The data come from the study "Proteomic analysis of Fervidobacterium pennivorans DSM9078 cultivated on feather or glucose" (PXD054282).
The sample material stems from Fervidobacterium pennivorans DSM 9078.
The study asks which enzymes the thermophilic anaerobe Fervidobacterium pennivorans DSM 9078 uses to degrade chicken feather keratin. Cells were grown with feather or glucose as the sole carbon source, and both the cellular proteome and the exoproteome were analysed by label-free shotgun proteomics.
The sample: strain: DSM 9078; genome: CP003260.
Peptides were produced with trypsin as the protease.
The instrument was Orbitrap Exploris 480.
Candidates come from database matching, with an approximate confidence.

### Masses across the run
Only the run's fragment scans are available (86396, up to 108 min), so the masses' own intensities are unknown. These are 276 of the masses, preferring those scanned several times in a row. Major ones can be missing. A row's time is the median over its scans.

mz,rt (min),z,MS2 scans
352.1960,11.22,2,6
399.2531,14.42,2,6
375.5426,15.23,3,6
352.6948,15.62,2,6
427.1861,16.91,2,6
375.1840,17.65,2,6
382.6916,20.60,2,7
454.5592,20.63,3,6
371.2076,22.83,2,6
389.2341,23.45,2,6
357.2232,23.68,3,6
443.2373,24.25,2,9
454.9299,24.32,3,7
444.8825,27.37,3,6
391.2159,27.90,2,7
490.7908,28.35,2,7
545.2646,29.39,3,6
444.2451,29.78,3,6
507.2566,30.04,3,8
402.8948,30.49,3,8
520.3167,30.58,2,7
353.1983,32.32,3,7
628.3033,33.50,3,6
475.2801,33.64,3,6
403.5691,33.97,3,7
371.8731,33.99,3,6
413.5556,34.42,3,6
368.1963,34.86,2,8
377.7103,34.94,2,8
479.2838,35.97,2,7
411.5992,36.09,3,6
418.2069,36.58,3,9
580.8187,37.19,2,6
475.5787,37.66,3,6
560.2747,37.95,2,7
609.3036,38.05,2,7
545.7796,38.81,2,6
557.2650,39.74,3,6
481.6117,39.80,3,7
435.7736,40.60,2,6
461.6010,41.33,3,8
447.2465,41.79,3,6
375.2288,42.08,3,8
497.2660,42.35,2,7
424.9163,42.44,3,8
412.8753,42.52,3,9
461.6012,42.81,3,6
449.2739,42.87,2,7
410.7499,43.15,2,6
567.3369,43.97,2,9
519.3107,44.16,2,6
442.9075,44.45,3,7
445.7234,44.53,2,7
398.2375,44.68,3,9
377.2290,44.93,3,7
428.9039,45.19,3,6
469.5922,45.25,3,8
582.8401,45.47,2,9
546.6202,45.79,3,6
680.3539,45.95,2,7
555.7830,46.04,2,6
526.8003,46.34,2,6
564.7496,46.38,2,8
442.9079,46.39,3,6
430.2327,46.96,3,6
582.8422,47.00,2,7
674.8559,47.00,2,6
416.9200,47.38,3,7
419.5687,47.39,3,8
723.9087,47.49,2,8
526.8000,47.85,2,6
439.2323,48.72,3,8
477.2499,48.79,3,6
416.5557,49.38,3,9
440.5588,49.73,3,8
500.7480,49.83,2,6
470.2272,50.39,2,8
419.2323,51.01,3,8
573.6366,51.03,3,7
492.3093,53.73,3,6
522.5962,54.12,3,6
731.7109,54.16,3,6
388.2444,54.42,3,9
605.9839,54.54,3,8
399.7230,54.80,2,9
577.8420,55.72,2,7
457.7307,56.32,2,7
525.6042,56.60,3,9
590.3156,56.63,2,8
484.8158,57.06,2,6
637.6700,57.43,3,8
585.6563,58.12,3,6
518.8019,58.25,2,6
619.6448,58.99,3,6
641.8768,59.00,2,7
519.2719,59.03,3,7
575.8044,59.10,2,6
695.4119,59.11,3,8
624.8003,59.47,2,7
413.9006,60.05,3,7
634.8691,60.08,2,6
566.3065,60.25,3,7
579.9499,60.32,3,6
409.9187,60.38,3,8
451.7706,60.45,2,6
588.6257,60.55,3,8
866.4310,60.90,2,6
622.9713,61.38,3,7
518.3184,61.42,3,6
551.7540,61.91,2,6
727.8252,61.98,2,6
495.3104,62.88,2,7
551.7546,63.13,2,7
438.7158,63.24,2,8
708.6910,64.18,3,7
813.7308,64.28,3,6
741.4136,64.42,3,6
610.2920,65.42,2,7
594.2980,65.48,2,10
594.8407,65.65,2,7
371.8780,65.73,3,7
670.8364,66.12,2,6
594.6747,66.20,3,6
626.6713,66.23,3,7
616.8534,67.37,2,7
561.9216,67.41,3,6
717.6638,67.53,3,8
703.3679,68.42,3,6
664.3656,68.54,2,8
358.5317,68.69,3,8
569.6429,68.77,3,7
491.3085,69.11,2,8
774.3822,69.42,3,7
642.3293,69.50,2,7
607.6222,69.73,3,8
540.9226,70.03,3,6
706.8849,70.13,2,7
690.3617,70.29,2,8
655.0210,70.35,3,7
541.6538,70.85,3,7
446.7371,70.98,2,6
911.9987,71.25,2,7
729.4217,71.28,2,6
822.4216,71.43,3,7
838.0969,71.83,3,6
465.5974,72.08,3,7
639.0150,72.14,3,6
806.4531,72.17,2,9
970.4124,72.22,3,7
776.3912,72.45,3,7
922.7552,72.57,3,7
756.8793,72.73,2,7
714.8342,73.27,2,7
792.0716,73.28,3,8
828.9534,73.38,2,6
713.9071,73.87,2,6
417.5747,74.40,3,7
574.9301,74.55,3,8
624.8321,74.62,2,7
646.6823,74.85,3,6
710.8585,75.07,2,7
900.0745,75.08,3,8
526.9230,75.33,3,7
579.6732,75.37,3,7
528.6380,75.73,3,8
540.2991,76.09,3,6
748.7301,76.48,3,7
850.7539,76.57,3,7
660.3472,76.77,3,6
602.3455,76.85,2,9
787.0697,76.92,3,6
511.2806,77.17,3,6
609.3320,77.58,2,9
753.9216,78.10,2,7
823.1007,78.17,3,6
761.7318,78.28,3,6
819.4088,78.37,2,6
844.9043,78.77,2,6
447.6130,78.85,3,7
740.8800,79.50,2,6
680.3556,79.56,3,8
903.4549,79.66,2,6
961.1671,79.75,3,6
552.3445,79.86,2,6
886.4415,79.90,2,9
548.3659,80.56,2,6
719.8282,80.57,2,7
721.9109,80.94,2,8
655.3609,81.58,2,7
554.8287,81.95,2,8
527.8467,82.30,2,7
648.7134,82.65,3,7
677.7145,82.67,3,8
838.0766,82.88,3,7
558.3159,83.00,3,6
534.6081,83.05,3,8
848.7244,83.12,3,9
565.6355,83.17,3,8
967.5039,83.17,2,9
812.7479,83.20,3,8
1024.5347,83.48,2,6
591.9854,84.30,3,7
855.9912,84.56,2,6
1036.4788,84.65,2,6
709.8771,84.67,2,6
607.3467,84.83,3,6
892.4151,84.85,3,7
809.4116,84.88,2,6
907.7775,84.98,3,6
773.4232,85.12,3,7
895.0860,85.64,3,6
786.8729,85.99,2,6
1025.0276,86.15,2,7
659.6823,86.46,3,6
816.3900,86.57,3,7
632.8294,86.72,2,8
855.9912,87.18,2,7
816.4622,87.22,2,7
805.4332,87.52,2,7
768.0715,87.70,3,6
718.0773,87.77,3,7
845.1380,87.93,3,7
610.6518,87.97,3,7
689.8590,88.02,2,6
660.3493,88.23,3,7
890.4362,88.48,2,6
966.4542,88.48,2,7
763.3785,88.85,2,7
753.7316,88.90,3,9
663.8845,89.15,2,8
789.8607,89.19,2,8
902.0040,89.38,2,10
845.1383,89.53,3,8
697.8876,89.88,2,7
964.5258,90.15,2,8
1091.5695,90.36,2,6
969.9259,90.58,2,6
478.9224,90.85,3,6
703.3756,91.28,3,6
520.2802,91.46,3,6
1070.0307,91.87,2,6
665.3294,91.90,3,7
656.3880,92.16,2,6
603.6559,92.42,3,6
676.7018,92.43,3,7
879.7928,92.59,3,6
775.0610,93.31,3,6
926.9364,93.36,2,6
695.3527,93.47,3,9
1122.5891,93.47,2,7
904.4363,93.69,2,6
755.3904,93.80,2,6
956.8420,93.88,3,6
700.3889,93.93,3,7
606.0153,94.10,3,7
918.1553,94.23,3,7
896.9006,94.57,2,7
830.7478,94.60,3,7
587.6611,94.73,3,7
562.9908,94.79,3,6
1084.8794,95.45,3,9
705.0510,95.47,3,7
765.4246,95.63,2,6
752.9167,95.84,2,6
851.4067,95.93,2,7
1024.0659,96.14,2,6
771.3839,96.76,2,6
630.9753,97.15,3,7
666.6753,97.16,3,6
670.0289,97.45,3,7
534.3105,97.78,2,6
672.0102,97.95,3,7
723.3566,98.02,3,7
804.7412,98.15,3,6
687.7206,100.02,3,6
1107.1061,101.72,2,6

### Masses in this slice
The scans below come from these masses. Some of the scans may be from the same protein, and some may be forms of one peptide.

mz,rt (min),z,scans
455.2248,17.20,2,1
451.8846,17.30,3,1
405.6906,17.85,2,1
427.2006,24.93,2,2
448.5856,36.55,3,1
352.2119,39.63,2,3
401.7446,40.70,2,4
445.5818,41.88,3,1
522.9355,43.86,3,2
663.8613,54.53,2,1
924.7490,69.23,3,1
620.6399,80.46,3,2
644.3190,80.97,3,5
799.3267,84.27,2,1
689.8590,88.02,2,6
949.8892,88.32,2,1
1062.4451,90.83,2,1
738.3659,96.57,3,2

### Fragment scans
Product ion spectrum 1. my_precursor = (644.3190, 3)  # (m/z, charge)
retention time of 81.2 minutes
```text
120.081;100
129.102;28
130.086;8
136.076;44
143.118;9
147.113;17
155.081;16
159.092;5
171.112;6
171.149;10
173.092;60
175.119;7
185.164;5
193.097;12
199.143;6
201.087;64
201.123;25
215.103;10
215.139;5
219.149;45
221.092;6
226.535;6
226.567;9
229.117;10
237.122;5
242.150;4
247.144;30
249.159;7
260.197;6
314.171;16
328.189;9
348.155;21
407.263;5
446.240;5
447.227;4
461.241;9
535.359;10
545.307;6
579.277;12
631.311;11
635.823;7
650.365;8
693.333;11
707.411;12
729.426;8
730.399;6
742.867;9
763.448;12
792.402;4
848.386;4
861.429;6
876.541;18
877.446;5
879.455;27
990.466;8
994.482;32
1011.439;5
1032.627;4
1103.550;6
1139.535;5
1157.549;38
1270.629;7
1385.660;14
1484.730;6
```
Annotated peaks: {"147.113": "y1 +K", "260.197": "y2 +L", "407.263": "y3 +F", "535.359": "y4 +K", "707.411": "y6 +GD", "879.455": "y8 +GD", "994.482": "y9 +D", "1157.549": "y10 +Y", "579.277": "y10++", "1270.629": "y11 +I", "635.823": "y11++", "1385.660": "y12 +D", "693.333": "y12++", "1484.730": "y13 +V", "742.867": "y13++", "792.402": "y14++ +V", "201.087": "b2 +AE", "348.155": "b3 +F", "447.227": "b4 +V", "129.102": "y1-H2O", "130.086": "y1-NH3", "1139.535": "y10-H2O", "173.092": "a2", "171.149": "int VV-CO", "199.143": "int VV", "201.123": "int DI-CO", "215.103": "int VD", "219.149": "int FV-CO", "229.117": "int DI", "247.144": "int FV", "314.171": "int VVD", "328.189": "int VDI", "461.241": "int FVVD", "120.081": "immonium F", "136.076": "immonium Y"}
First choice: AEFVVDIYDGDGDKFLK
Confidence in the match: very strong, 99%
Also possible: -

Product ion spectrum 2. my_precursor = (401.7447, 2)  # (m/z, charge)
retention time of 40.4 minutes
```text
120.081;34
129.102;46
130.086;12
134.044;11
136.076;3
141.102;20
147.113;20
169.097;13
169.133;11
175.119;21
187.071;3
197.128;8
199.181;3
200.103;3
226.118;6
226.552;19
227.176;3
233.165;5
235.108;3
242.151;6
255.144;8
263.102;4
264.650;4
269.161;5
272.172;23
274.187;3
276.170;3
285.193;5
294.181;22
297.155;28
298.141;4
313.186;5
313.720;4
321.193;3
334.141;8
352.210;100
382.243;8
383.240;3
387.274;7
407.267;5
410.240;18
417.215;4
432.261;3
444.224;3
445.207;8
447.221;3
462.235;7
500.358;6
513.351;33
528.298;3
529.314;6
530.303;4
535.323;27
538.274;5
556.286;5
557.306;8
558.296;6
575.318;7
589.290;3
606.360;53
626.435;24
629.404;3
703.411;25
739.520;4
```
Annotated peaks: {"147.113": "y1 +K", "294.181": "y2 +F", "407.267": "y3 +I", "535.323": "y5 +GA", "606.360": "y6 +A", "703.411": "y7 +P", "352.210": "y7++", "197.128": "b2 +VP", "129.102": "y1-H2O", "130.086": "y1-NH3", "276.170": "y2-H2O", "169.133": "a2", "141.102": "int PA-CO", "169.097": "int PA", "200.103": "int AGA", "226.118": "int PAG", "242.151": "int GAI", "297.155": "int PAGA", "313.186": "int AGAI", "410.240": "int PAGAI", "557.306": "int PAGAIF", "120.081": "immonium F"}
First choice: VPAGAIFK
Confidence in the match: very strong, 99%
Also possible: -
Apparently also in the isolation window: KADFILLKPR (3+, m/z 400.92): y1 175.119, y2 272.172, b4 462.235, y4 513.351, b5 575.318, y5 626.435, y6 739.520

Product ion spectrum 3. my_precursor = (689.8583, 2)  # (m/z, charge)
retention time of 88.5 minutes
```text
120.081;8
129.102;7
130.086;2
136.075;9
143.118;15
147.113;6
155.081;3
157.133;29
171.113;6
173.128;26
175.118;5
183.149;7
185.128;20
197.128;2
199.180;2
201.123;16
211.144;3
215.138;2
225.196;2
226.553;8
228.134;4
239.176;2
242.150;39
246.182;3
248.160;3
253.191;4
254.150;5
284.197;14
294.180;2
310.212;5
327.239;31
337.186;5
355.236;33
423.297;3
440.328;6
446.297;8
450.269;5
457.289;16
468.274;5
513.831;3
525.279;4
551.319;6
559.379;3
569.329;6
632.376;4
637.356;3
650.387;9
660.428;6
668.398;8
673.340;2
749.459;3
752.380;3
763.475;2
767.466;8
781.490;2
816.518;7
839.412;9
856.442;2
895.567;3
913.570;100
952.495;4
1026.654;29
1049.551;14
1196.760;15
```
Annotated peaks: {"147.113": "y1 +K", "248.160": "y2 +T", "637.356": "y5 +FLE", "752.380": "y6 +D", "839.412": "y7 +S", "952.495": "y8 +L", "1049.551": "y9 +P", "525.279": "y9++", "201.123": "b2 +SL", "129.102": "y1-H2O", "130.086": "y1-NH3", "173.128": "a2", "120.081": "immonium F"}
First choice: SLEPLSDFLETK
Confidence in the match: very strong, 99%
Also possible: -

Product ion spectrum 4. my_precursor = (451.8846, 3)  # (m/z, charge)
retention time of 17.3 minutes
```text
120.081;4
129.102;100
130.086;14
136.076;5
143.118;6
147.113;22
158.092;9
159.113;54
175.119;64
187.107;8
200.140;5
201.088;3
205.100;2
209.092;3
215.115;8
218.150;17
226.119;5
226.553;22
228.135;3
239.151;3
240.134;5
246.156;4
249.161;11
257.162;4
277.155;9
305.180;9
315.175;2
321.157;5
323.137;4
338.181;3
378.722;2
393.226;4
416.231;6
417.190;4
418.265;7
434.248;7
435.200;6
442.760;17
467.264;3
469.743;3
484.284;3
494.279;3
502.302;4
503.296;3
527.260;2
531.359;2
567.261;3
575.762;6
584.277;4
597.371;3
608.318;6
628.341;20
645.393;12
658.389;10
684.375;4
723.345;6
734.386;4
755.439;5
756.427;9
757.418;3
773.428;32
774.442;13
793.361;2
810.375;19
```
Annotated peaks: {"175.119": "y1 +R", "246.156": "y2 +A", "393.226": "y3 +F", "494.279": "y4 +T", "608.318": "y5 +N", "723.345": "y6 +D", "810.375": "y7 +S", "469.743": "y8++ +K", "584.277": "y10++ +DN", "187.107": "b2 +SV", "158.092": "y1-NH3", "793.361": "y7-NH3", "575.762": "y10-NH3++", "159.113": "a2", "120.081": "immonium F"}
First choice: SVDNKSDNTFAR
Confidence in the match: very strong, 99%
Also possible: -

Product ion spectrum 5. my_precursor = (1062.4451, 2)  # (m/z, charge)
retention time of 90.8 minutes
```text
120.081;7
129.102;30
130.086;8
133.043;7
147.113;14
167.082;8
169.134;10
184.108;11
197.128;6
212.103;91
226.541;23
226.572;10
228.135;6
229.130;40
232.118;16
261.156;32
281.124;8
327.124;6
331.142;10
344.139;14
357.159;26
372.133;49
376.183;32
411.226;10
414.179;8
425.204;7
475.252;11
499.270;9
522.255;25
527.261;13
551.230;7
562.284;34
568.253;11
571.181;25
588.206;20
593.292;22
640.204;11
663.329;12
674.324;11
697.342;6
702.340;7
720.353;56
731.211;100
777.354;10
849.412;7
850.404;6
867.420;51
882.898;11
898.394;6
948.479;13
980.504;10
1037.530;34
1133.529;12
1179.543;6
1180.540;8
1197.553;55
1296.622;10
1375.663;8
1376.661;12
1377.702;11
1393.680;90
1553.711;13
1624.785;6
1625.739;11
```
Annotated peaks: {"147.113": "y1 +K", "261.156": "y2 +N", "376.183": "y3 +D", "475.252": "y4 +V", "562.284": "y5 +S", "663.329": "y6 +T", "720.353": "y7 +G", "867.420": "y8 +F", "980.504": "y9 +L", "1037.530": "y10 +G", "1197.553": "y11 +C(cam)", "1296.622": "y12 +V", "1393.680": "y13 +P", "697.342": "y13++", "1553.711": "y14 +C(cam)", "777.354": "y14++", "882.898": "y16++ +PN", "571.181": "b5", "731.211": "b6 +C(cam)", "129.102": "y1-H2O", "130.086": "y1-NH3", "702.340": "y7-H2O", "849.412": "y8-H2O", "850.404": "y8-NH3", "1179.543": "y11-H2O", "1180.540": "y11-NH3", "1375.663": "y13-H2O", "1376.661": "y13-NH3", "169.134": "int PV-CO", "184.108": "int PN-CO", "197.128": "int PV", "212.103": "int PN", "331.142": "int C(cam)GL", "357.159": "int C(cam)PV", "372.133": "int PNC(cam)", "414.179": "int PVC(cam)G", "527.261": "int PVC(cam)GL", "568.253": "int PNC(cam)PV", "120.081": "immonium F", "133.043": "immonium C(cam)"}
First choice: C(pyrocam)TDPNC(cam)PVC(cam)GLFGTSVDNK
Confidence in the match: moderate, 70%
Also possible: anything else (very weak, 30%)

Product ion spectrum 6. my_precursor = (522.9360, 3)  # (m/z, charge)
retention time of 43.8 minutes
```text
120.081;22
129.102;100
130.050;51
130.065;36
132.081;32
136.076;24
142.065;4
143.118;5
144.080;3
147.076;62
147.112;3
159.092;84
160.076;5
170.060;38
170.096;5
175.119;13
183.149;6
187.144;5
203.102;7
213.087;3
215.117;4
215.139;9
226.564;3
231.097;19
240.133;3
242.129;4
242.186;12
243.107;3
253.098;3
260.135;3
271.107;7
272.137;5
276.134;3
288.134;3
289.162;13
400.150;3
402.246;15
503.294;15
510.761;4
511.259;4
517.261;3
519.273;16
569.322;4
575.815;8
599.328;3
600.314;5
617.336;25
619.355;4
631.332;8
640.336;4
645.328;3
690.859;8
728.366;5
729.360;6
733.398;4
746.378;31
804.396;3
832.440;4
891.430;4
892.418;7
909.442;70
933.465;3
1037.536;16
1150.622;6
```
Annotated peaks: {"175.119": "y1 +R", "289.162": "y2 +N", "402.246": "y3 +I", "503.294": "y4 +T", "617.336": "y5 +N", "746.378": "y6 +E", "909.442": "y7 +Y", "1037.536": "y8 +K", "519.273": "y8++", "1150.622": "y9 +L", "575.815": "y9++", "640.336": "y10++ +E", "690.859": "y11++ +T", "288.134": "b2 +WT", "272.137": "y2-NH3", "599.328": "y5-H2O", "600.314": "y5-NH3", "728.366": "y6-H2O", "891.430": "y7-H2O", "892.418": "y7-NH3", "510.761": "y8-NH3++", "631.332": "y10-H2O++", "804.396": "b6-NH3", "517.261": "precursor-NH3+++", "187.144": "int TI-CO", "203.102": "int TE-CO", "213.087": "int TE-H2O", "215.139": "int TI", "231.097": "int TE", "242.186": "int LK", "136.076": "immonium Y", "159.092": "immonium W", "511.259": "y8-NH3++ iso1"}
First choice: WTELKYENTINR
Confidence in the match: very strong, 99%
Also possible: -

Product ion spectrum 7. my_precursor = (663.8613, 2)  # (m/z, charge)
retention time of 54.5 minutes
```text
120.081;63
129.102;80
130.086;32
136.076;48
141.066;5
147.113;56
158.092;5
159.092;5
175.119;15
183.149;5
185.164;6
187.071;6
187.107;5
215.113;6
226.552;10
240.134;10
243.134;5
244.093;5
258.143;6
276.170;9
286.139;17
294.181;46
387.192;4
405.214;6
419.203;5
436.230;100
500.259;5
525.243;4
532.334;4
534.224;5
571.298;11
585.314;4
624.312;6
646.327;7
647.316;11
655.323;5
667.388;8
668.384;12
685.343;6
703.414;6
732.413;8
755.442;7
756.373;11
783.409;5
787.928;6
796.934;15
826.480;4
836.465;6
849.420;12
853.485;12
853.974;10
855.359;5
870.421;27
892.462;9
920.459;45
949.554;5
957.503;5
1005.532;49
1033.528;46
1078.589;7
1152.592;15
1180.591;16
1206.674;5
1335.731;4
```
Against scan 2, this peptide measures about 524.23 Da heavier. Shared peaks include scan 2's y1, y2 and y7.
Annotated peaks: {"147.113": "y1 +K", "294.181": "y2 +F", "703.414": "y7", "525.243": "b4", "624.312": "b5 +V", "849.420": "b8 +PAG", "920.459": "b9 +A", "1033.528": "b10 +I", "129.102": "y1-H2O", "130.086": "y1-NH3", "276.170": "y2-H2O", "892.462": "a9", "120.081": "immonium F"}
First choice: (pyro)-QQERVPAGAIFK
Confidence in the match: very strong, 99%
Also possible: -
Apparently also in the isolation window: RLWDNANYFK (2+, m/z 663.83): b4 571.298, b5 685.343, b6 756.373, b7 870.421

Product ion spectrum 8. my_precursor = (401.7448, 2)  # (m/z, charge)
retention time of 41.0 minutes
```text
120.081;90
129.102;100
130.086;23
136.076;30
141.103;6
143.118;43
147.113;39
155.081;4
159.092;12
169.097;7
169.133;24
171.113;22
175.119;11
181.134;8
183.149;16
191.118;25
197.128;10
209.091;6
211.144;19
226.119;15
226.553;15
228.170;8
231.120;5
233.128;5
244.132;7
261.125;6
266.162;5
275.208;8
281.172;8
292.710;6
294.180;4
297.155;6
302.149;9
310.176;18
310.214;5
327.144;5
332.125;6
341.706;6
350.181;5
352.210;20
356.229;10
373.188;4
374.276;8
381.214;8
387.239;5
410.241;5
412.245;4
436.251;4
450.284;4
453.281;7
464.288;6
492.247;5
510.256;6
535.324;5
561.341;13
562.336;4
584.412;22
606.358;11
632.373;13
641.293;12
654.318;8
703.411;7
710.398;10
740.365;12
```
Same precursor as scan 2. The peaks in common include that scan's b2, y1, y2, y5, y6, y7 and y7++.
Annotated peaks: {"147.113": "y1 +K", "294.180": "y2 +F", "535.324": "y5 +GAI", "606.358": "y6 +A", "703.411": "y7 +P", "352.210": "y7++", "197.128": "b2 +VP", "129.102": "y1-H2O", "130.086": "y1-NH3", "169.133": "a2", "226.119": "int PAG", "297.155": "int PAGA", "410.241": "int PAGAI", "120.081": "immonium F"}
First choice: VPAGAIFK
Confidence in the match: very strong, 98%
Also possible: -
Apparently also in the isolation window: AFDKVMEAYK (3+, m/z 401.20): y2 310.176, y3 381.214, y4 510.256, y5 641.293, y6 740.365

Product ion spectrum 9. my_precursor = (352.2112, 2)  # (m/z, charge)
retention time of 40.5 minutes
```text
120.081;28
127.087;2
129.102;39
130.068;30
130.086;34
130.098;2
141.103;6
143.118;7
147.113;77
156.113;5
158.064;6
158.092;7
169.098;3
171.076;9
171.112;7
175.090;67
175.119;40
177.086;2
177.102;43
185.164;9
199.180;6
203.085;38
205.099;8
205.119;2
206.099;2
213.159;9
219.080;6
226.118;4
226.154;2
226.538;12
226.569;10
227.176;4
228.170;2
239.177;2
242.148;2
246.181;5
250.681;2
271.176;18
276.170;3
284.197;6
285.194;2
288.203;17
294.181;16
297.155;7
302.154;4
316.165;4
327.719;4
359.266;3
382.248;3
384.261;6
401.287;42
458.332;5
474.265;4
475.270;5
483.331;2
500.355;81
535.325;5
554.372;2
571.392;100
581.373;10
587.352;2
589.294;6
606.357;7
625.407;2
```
Against scan 2, this peptide measures about 99.07 Da lighter. The peaks in common include scan 2's y1, y2, y5 and y6.
Annotated peaks: {"147.113": "y1 +K", "294.181": "y2 +F", "535.325": "y5 +GAI", "606.357": "y6 +A", "169.098": "b2 +PA", "226.118": "b3 +G", "297.155": "b4 +A", "129.102": "y1-H2O", "130.086": "y1-NH3", "276.170": "y2-H2O", "141.103": "a2", "242.148": "int GAI", "120.081": "immonium F"}
First choice: PAGAIFK
Confidence in the match: very strong, 99%
Also possible: -

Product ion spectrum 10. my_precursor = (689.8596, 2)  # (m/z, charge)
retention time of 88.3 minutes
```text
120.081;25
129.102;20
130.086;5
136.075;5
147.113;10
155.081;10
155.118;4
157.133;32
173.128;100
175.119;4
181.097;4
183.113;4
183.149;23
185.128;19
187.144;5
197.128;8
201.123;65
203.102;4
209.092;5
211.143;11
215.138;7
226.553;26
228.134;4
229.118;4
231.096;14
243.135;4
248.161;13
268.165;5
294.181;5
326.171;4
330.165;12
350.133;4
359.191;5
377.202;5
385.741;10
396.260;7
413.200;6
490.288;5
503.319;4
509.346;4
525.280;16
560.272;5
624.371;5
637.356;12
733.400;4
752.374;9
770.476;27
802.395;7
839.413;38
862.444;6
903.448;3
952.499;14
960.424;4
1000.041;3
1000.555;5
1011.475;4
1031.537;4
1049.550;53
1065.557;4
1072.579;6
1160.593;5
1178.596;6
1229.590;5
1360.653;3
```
The same precursor as scan 3 and at about the same time. The peaks in common include that scan's y1, y2, y5, y6, y7, y8, y9 and y9++.
Annotated peaks: {"147.113": "y1 +K", "248.161": "y2 +T", "377.202": "y3 +E", "490.288": "y4 +L", "637.356": "y5 +F", "752.374": "y6 +D", "839.413": "y7 +S", "952.499": "y8 +L", "1049.550": "y9 +P", "525.280": "y9++", "1178.596": "y10 +E", "201.123": "b2 +SL", "330.165": "b3 +E", "129.102": "y1-H2O", "130.086": "y1-NH3", "359.191": "y3-H2O", "1031.537": "y9-H2O", "1160.593": "y10-H2O", "183.113": "b2-H2O", "173.128": "a2", "183.149": "int PL-CO", "203.102": "int ET-CO", "211.143": "int PL", "215.138": "int LE-CO", "231.096": "int ET", "243.135": "int LE", "350.133": "int SDF", "413.200": "int PLSD", "560.272": "int PLSDF", "120.081": "immonium F"}
First choice: SLEPLSDFLETK
Confidence in the match: very strong, 99%
Also possible: -

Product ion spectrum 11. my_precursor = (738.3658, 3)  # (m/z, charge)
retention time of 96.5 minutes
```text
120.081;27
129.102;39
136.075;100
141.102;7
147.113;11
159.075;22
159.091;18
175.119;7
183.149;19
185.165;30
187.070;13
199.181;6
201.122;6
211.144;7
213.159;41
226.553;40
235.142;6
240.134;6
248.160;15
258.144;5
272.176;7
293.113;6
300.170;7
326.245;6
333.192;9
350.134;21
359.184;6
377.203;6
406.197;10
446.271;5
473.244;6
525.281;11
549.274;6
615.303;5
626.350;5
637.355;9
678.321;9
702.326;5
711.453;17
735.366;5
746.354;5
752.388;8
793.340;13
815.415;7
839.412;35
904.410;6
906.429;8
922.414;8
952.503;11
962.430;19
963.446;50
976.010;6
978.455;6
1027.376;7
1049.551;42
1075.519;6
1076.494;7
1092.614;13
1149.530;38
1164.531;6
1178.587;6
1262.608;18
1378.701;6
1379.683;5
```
Relative to scan 10, this peptide measures about 834.37 Da heavier. Shared peaks include that scan's y3, y5, y6, y7, y8, y9, y9++ and y10. Shifted by that mass: that scan's b3 to 1164.531 (b10 here).
Annotated peaks: {"147.113": "y1 +K", "248.160": "y2 +T", "377.203": "y3 +E", "637.355": "y5 +FL", "752.388": "y6 +D", "839.412": "y7 +S", "952.503": "y8 +L", "1049.551": "y9 +P", "525.281": "y9++", "1178.587": "y10 +E", "1378.701": "y12 +SL", "187.070": "b2 +DA", "350.134": "b3 +Y", "922.414": "b8", "1164.531": "b10 +LE", "129.102": "y1-H2O", "904.410": "b8-H2O", "159.075": "a2", "120.081": "immonium F", "136.075": "immonium Y"}
First choice: DAYLDEKSLEPLSDFLETK
Confidence in the match: very strong, 99%
Also possible: -
Apparently also in the isolation window: VIIWGIDEWSTR (2+, m/z 737.89): y1 175.119, b2 213.159, b3 326.245, y4 549.274, y5 678.321, y7 906.429, y8 963.446, y9 1149.530, y10 1262.608

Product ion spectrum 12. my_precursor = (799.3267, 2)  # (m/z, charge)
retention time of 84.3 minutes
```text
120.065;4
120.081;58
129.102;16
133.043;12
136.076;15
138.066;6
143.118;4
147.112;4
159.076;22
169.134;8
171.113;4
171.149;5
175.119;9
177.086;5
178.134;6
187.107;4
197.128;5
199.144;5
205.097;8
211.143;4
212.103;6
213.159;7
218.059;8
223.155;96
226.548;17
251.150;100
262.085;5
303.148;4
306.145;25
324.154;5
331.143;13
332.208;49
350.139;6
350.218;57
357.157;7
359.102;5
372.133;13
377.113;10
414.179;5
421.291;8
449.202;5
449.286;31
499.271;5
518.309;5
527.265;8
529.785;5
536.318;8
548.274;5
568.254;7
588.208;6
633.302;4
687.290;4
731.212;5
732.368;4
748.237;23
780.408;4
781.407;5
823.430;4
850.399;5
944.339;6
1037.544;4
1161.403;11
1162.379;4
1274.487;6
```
Annotated peaks: {"120.065": "y1 +T", "177.086": "y2 +G", "324.154": "y3 +F", "850.399": "y8", "262.085": "b2 +C(cam)T", "377.113": "b3 +D", "588.208": "b5 +PN", "748.237": "b6 +C(cam)", "1161.403": "b10", "1274.487": "b11 +L", "159.076": "y2-H2O", "306.145": "y3-H2O", "359.102": "b3-H2O", "731.212": "b6-NH3", "133.043": "a1", "331.143": "int C(cam)GL", "357.157": "int C(cam)PV", "372.133": "int PNC(cam)", "414.179": "int PVC(cam)G", "527.265": "int PVC(cam)GL", "568.254": "int PNC(cam)PV", "120.081": "immonium F"}
First choice: C(cam)TDPNC(cam)PVC(cam)GLFGT
Confidence in the match: very strong, 99%
Also possible: -

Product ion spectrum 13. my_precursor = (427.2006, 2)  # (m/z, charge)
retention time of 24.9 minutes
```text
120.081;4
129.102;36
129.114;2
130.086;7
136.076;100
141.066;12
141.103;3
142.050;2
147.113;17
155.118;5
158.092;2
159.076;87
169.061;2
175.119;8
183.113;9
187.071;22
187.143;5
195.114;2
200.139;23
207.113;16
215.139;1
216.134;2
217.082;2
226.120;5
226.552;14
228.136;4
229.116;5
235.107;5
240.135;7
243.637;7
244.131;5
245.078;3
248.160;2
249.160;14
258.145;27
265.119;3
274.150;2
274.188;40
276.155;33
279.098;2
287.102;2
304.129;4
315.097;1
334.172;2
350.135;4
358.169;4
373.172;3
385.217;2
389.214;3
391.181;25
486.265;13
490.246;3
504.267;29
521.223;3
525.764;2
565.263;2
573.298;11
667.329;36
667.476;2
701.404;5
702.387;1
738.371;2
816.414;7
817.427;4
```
Compared with scan 11, this peptide measures about 1359.69 Da lighter. The peaks in common include scan 11's b2, b3 and y1.
Annotated peaks: {"147.113": "y1 +K", "276.155": "y2 +E", "391.181": "y3 +D", "504.267": "y4 +L", "667.329": "y5 +Y", "334.172": "y5++", "738.371": "y6 +A", "187.071": "b2 +DA", "350.135": "b3 +Y", "129.102": "y1-H2O", "130.086": "y1-NH3", "258.145": "y2-H2O", "373.172": "y3-H2O", "169.061": "b2-H2O", "159.076": "a2", "207.113": "int AY-CO", "217.082": "int DE-CO", "229.116": "int LD", "235.107": "int AY", "245.078": "int DE", "521.223": "int YLDE", "136.076": "immonium Y"}
First choice: DAYLDEK
Confidence in the match: very strong, 99%
Also possible: -

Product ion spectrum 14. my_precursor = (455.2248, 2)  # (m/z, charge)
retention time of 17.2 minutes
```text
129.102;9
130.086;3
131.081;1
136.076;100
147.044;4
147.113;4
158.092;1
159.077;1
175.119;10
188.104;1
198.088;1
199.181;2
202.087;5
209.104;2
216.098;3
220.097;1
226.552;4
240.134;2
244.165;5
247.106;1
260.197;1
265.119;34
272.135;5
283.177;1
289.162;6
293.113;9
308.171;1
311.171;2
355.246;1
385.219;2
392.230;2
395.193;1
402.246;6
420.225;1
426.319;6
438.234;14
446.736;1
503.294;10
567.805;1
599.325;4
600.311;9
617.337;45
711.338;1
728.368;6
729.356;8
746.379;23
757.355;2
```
Against scan 6, this peptide measures about 657.35 Da lighter. Shared peaks include scan 6's y1, y2, y3, y4, y5 and y6.
Annotated peaks: {"175.119": "y1 +R", "289.162": "y2 +N", "402.246": "y3 +I", "503.294": "y4 +T", "617.337": "y5 +N", "746.379": "y6 +E", "293.113": "b2 +YE", "158.092": "y1-NH3", "272.135": "y2-NH3", "385.219": "y3-NH3", "599.325": "y5-H2O", "600.311": "y5-NH3", "728.368": "y6-H2O", "729.356": "y6-NH3", "265.119": "a2", "188.104": "int NT-CO", "198.088": "int NT-H2O", "216.098": "int NT", "136.076": "immonium Y"}
First choice: YENTINR
Confidence in the match: very strong, 99%
Also possible: -

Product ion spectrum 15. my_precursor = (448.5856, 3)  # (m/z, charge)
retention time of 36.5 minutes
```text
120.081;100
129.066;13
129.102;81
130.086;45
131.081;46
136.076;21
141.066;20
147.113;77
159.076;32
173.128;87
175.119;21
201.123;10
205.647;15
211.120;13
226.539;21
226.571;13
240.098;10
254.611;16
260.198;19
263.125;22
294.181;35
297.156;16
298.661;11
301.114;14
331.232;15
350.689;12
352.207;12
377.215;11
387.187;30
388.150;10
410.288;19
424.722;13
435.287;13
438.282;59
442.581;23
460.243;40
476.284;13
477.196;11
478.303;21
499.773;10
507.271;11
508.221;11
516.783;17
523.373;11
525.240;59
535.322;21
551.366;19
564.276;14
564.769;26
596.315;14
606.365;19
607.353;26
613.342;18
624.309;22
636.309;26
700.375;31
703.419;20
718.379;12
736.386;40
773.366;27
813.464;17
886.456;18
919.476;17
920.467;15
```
Compared with scan 7, this peptide measures about 17.03 Da heavier. The peaks in common include that scan's y1, y2 and y7.
Annotated peaks: {"147.113": "y1 +K", "294.181": "y2 +F", "478.303": "y4 +AI", "535.322": "y5 +G", "606.365": "y6 +A", "703.419": "y7 +P", "352.207": "y7++", "129.102": "y1-H2O", "130.086": "y1-NH3", "240.098": "b2-NH3", "525.240": "b4-NH3", "263.125": "b4-NH3++", "624.309": "b5-NH3", "424.722": "b8-H2O++", "919.476": "b9-H2O", "920.467": "b9-NH3", "460.243": "b9-H2O++", "516.783": "b10-H2O++", "442.581": "precursor-H2O+++", "297.156": "int PAGA", "120.081": "immonium F"}
First choice: QQERVPAGAIFK
Confidence in the match: very strong, 99%
Also possible: -
Apparently also in the isolation window: TVQMIHENFAR (3+, m/z 449.23): y1 175.119, b2 201.123, y4 507.271, y5 636.309, y6 773.366, y7 886.456

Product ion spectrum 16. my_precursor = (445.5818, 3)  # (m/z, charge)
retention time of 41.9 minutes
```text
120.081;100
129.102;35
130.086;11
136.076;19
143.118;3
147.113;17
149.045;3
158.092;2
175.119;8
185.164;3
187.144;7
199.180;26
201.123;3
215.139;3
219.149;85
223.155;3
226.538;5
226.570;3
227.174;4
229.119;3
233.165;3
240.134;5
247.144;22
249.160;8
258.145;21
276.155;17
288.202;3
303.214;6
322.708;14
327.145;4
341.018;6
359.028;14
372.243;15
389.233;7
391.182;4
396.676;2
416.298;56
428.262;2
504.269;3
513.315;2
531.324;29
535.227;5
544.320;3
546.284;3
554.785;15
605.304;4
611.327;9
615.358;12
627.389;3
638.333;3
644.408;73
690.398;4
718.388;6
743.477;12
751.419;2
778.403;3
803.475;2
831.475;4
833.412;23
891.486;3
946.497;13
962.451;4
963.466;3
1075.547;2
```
Against scan 13, the neutral mass is about 481.34 Da heavier. Recurring here: that scan's y1, y2, y3 and y4. Moved by the same mass: that scan's b3 to 831.475 (b7 here).
Annotated peaks: {"147.113": "y1 +K", "276.155": "y2 +E", "391.182": "y3 +D", "504.269": "y4 +L", "554.785": "y9++", "611.327": "y10++ +I", "227.174": "b2 +LI", "831.475": "b7", "129.102": "y1-H2O", "130.086": "y1-NH3", "258.145": "y2-H2O", "233.165": "b4-NH3++", "199.180": "a2", "803.475": "a7", "136.076": "immonium Y"}
First choice: LIVRDAYLDEK
Confidence in the match: very strong, 99%
Also possible: -

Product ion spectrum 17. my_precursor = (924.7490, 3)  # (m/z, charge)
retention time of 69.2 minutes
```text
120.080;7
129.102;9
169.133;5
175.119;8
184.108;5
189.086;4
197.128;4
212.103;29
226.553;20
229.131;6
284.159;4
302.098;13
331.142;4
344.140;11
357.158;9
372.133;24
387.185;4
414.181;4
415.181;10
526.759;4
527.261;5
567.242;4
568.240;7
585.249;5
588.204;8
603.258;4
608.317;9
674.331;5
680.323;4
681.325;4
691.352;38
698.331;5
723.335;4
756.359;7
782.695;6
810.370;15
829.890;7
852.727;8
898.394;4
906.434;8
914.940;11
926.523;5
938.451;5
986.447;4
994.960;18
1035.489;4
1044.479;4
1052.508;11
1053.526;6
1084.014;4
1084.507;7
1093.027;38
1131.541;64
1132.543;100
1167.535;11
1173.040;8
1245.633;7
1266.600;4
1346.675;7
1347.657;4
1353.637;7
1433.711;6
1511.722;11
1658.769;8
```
Relative to scan 4, the neutral mass is about 1418.59 Da heavier. Recurring here: scan 4's y1, y5, y6 and y7.
Annotated peaks: {"175.119": "y1 +R", "608.317": "y5", "723.335": "y6 +D", "810.370": "y7 +S", "938.451": "y8 +K", "1052.508": "y9 +N", "526.759": "y9++", "1167.535": "y10 +D", "1266.600": "y11 +V", "1353.637": "y12 +S", "1511.722": "y14 +GT", "756.359": "y14++", "1658.769": "y15 +F", "829.890": "y15++", "914.940": "y17++ +GL", "994.960": "y18++ +C(cam)", "1044.479": "y19++ +V", "1093.027": "y20++ +P", "1173.040": "y21++ +C(cam)", "852.727": "y23+++ +PN", "588.204": "b5", "229.131": "y2-NH3", "1035.489": "y9-NH3", "906.434": "y17-NH3++", "986.447": "y18-NH3++", "1084.014": "y20-H2O++", "1084.507": "y20-NH3++", "189.086": "a2", "331.142": "int C(cam)GL", "357.158": "int C(cam)PV", "372.133": "int PNC(cam)", "414.181": "int PVC(cam)G", "527.261": "int PVC(cam)GL", "674.331": "int PVC(cam)GLF", "120.080": "immonium F"}
First choice: TDPNC(cam)PVC(cam)GLFGTSVDNKSDNTFAR
Confidence in the match: very strong, 99%
Also possible: -

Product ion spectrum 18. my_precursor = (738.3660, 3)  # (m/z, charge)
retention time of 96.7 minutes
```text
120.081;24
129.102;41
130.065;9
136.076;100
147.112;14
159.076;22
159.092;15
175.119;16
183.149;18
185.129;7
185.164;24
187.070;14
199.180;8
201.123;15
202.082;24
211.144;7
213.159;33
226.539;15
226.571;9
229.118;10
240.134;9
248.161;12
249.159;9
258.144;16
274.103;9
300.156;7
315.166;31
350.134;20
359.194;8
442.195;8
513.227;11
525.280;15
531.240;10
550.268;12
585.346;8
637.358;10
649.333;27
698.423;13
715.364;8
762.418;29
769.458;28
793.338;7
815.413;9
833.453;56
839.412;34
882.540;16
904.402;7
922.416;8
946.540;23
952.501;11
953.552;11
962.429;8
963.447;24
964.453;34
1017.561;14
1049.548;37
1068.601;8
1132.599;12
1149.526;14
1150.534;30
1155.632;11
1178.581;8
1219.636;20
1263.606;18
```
Same precursor as scan 11 and at about the same time. The peaks in common include that scan's y1, y2, y5, y7, y8, y9, y9++ and y10.
Annotated peaks: {"147.112": "y1 +K", "248.161": "y2 +T", "637.358": "y5 +FLE", "839.412": "y7 +SD", "952.501": "y8 +L", "1049.548": "y9 +P", "525.280": "y9++", "1178.581": "y10 +E", "187.070": "b2 +DA", "350.134": "b3 +Y", "922.416": "b8", "129.102": "y1-H2O", "359.194": "y3-H2O", "904.402": "b8-H2O", "159.076": "a2", "120.081": "immonium F", "136.076": "immonium Y"}
First choice: DAYLDEKSLEPLSDFLETK
Confidence in the match: very strong, 99%
Also possible: -
Apparently also in the isolation window: SGISDALAIVEM(ox)VR (2+, m/z 738.89): y1 175.119, b3 258.144, b6 531.240, y4 550.268, y5 649.333, b8 715.364, y6 762.418, y7 833.453, y8 946.540, y10 1132.599, y11 1219.636

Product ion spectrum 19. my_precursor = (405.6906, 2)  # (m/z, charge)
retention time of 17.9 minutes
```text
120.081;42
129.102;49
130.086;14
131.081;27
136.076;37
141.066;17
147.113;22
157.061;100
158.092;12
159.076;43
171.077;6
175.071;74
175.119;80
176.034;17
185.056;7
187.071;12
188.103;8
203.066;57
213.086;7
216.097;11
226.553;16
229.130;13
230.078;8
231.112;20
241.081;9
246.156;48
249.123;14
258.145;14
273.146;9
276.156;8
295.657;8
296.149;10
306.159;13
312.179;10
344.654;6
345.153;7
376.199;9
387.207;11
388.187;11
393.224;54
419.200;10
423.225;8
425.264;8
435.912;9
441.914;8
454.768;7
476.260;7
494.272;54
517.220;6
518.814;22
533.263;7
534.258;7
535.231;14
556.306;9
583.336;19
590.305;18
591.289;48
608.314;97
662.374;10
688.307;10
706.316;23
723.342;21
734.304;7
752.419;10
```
Relative to scan 4, this peptide measures about 543.27 Da lighter. The peaks in common include that scan's y1, y2, y3, y4, y5 and y6.
Annotated peaks: {"175.119": "y1 +R", "246.156": "y2 +A", "393.224": "y3 +F", "494.272": "y4 +T", "608.314": "y5 +N", "723.342": "y6 +D", "203.066": "b2 +SD", "158.092": "y1-NH3", "229.130": "y2-NH3", "376.199": "y3-NH3", "476.260": "y4-H2O", "590.305": "y5-H2O", "591.289": "y5-NH3", "295.657": "y5-H2O++", "296.149": "y5-NH3++", "706.316": "y6-NH3", "185.056": "b2-H2O", "175.071": "a2", "188.103": "int NT-CO", "216.097": "int NT", "230.078": "int DN", "231.112": "int TF-H2O", "249.123": "int TF", "120.081": "immonium F"}
First choice: SDNTFAR
Confidence in the match: very strong, 99%
Also possible: -

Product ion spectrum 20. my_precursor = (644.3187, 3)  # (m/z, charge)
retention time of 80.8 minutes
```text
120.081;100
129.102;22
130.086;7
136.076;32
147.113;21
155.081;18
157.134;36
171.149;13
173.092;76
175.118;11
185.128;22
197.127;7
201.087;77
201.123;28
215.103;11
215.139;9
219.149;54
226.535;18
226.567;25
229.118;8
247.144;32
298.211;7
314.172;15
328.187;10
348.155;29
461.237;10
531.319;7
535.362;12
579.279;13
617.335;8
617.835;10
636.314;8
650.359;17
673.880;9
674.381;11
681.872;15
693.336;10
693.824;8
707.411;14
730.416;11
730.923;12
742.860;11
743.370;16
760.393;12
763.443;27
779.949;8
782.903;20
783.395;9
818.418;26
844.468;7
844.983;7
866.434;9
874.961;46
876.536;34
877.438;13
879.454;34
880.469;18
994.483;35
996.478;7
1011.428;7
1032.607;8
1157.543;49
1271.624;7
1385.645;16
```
The same precursor as scan 1 and at about the same time. Shared peaks include scan 1's y6, y8, y9, y10, y10++, y12, y12++ and y13++.
Annotated peaks: {"147.113": "y1 +K", "535.362": "y4 +KFL", "707.411": "y6 +GD", "879.454": "y8 +GD", "994.483": "y9 +D", "1157.543": "y10 +Y", "579.279": "y10++", "1385.645": "y12 +DI", "693.336": "y12++", "742.860": "y13++ +V", "201.087": "b2 +AE", "348.155": "b3 +F", "129.102": "y1-H2O", "130.086": "y1-NH3", "783.395": "y14-H2O++", "173.092": "a2", "201.123": "int DI-CO", "215.103": "int VD", "219.149": "int FV-CO", "229.118": "int DI", "247.144": "int FV", "314.172": "int VVD", "328.187": "int VDI", "461.237": "int FVVD", "120.081": "immonium F", "136.076": "immonium Y"}
First choice: AEFVVDIYDGDGDKFLK
Confidence in the match: very strong, 99%
Also possible: -

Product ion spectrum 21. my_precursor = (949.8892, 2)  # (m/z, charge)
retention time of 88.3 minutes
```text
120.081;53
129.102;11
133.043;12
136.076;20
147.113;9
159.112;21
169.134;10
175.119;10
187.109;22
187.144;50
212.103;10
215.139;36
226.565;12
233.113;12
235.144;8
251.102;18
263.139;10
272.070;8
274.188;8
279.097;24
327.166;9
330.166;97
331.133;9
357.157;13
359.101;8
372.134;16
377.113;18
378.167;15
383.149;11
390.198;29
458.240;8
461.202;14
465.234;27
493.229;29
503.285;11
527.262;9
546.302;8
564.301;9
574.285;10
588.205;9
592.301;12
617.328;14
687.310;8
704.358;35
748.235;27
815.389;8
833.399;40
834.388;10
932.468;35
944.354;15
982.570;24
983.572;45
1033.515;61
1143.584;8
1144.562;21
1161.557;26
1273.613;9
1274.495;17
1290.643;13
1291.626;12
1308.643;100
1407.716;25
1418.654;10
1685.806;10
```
Compared with scan 12, the neutral mass is about 301.12 Da heavier. Recurring here: scan 12's b3, b5, b6 and b11.
Annotated peaks: {"233.113": "y2 +VD", "377.113": "b3 +C(cam)TD", "588.205": "b5 +PN", "748.235": "b6 +C(cam)", "944.354": "b8 +PV", "1274.495": "b11 +C(cam)GL", "359.101": "b3-H2O", "133.043": "a1", "120.081": "immonium F"}
First choice: C(cam)TDPNC(cam)PVC(cam)GLFGTSVD
Confidence in the match: strong, 85%
Also possible: anything else (very weak, 15%)

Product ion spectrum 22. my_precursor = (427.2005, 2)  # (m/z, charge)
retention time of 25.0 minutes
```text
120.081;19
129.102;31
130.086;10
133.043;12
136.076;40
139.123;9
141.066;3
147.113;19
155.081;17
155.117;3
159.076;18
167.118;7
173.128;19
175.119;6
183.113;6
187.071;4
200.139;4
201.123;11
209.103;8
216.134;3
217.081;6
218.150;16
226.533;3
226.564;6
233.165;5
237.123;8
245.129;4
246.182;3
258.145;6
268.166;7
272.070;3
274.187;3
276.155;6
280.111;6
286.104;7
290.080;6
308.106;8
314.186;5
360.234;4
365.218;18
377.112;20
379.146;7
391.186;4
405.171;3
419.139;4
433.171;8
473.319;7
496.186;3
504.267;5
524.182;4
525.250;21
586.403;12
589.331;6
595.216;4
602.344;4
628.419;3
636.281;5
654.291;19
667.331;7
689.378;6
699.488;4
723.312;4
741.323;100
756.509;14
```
Same precursor as scan 13 and at about the same time. The peaks in common include that scan's b2, y1, y2, y3, y4 and y5.
Annotated peaks: {"147.113": "y1 +K", "276.155": "y2 +E", "391.186": "y3 +D", "504.267": "y4 +L", "667.331": "y5 +Y", "187.071": "b2 +DA", "129.102": "y1-H2O", "130.086": "y1-NH3", "258.145": "y2-H2O", "159.076": "a2", "136.076": "immonium Y"}
First choice: DAYLDEK
Confidence in the match: very strong, 98%
Also possible: -
Apparently also in the isolation window: ISEC(cam)FAK (2+, m/z 427.71): b2 201.123, y2 218.150, y3 365.218, y4 525.250, y5 654.291, y6 741.323

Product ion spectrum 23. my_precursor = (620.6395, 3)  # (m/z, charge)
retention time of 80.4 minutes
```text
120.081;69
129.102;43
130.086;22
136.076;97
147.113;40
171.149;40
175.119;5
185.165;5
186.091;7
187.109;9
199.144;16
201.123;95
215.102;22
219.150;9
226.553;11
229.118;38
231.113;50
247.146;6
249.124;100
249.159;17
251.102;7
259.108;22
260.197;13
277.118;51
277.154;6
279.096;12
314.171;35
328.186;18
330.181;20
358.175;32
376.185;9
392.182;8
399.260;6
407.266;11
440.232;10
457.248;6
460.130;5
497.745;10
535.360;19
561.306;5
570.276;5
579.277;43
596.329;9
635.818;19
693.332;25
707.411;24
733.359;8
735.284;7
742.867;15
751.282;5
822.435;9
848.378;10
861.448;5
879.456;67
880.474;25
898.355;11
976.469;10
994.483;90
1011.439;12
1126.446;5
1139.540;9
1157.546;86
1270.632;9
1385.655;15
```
Relative to scan 20, this peptide measures about 71.04 Da lighter. The peaks in common include scan 20's y6, y8, y9, y10, y10++, y12, y12++ and y13++. Moved by the same mass: that scan's b3 to 277.118 (b2 here).
Annotated peaks: {"147.113": "y1 +K", "260.197": "y2 +L", "407.266": "y3 +F", "535.360": "y4 +K", "707.411": "y6 +GD", "822.435": "y7 +D", "879.456": "y8 +G", "440.232": "y8++", "994.483": "y9 +D", "497.745": "y9++", "1157.546": "y10 +Y", "579.277": "y10++", "1270.632": "y11 +I", "635.818": "y11++", "1385.655": "y12 +D", "693.332": "y12++", "742.867": "y13++ +V", "277.118": "b2 +EF", "376.185": "b3 +V", "129.102": "y1-H2O", "130.086": "y1-NH3", "861.448": "y8-H2O", "976.469": "y9-H2O", "1139.540": "y10-H2O", "570.276": "y10-H2O++", "259.108": "b2-H2O", "358.175": "b3-H2O", "457.248": "b4-H2O", "249.124": "a2", "171.149": "int VV-CO", "187.109": "int VD-CO", "199.144": "int VV", "201.123": "int DI-CO", "215.102": "int VD", "219.150": "int FV-CO", "229.118": "int DI", "247.146": "int FV", "249.159": "int IY-CO", "251.102": "int YD-CO", "277.154": "int IY", "279.096": "int YD", "314.171": "int VVD", "328.186": "int VDI", "392.182": "int DIY", "120.081": "immonium F", "136.076": "immonium Y"}
First choice: EFVVDIYDGDGDKFLK
Confidence in the match: very strong, 99%
Also possible: -

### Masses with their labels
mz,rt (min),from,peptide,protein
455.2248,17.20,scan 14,YENTINR,CRISPR system Cms endoribonuclease Csm3 (H9UDM6)
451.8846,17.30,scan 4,SVDNKSDNTFAR,CRISPR system Cms endoribonuclease Csm3 (H9UDM6)
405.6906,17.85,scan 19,SDNTFAR,CRISPR system Cms endoribonuclease Csm3 (H9UDM6)
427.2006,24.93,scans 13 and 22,DAYLDEK,CRISPR system Cms endoribonuclease Csm3 (H9UDM6)
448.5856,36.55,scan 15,QQERVPAGAIFK,CRISPR system Cms endoribonuclease Csm3 (H9UDM6)
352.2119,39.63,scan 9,PAGAIFK,CRISPR system Cms endoribonuclease Csm3 (H9UDM6)
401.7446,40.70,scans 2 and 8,VPAGAIFK,CRISPR system Cms endoribonuclease Csm3 (H9UDM6)
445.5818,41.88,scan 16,LIVRDAYLDEK,CRISPR system Cms endoribonuclease Csm3 (H9UDM6)
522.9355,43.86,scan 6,WTELKYENTINR,CRISPR system Cms endoribonuclease Csm3 (H9UDM6)
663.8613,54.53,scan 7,(pyro)-QQERVPAGAIFK,CRISPR system Cms endoribonuclease Csm3 (H9UDM6)
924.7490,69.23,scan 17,TDPNC(cam)PVC(cam)GLFGTSVDNKSDNTFAR,CRISPR system Cms endoribonuclease Csm3 (H9UDM6)
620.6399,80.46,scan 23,EFVVDIYDGDGDKFLK,CRISPR system Cms endoribonuclease Csm3 (H9UDM6)
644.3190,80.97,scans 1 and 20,AEFVVDIYDGDGDKFLK,CRISPR system Cms endoribonuclease Csm3 (H9UDM6)
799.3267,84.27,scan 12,C(cam)TDPNC(cam)PVC(cam)GLFGT,CRISPR system Cms endoribonuclease Csm3 (H9UDM6)
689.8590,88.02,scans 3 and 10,SLEPLSDFLETK,CRISPR system Cms endoribonuclease Csm3 (H9UDM6)
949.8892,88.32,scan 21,C(cam)TDPNC(cam)PVC(cam)GLFGTSVD,CRISPR system Cms endoribonuclease Csm3 (H9UDM6)
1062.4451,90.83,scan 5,C(pyrocam)TDPNC(cam)PVC(cam)GLFGTSVDNK (uncertain),"CRISPR system Cms endoribonuclease Csm3 (H9UDM6), if the peptide is right"
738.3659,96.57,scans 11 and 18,DAYLDEKSLEPLSDFLETK,CRISPR system Cms endoribonuclease Csm3 (H9UDM6)

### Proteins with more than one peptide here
- Scans 1, 2, 3, 4, 6, 7, 8, 9, 10, 11, 12, 13, 14, 15, 16, 17, 18, 19, 20, 21, 22 and 23: 16 peptides of CRISPR system Cms endoribonuclease Csm3 (Ferpe_1552, H9UDM6). These scans cover residues 79-104, 107-141 and 150-178 of its 241 residues. Scan 5 may belong here too.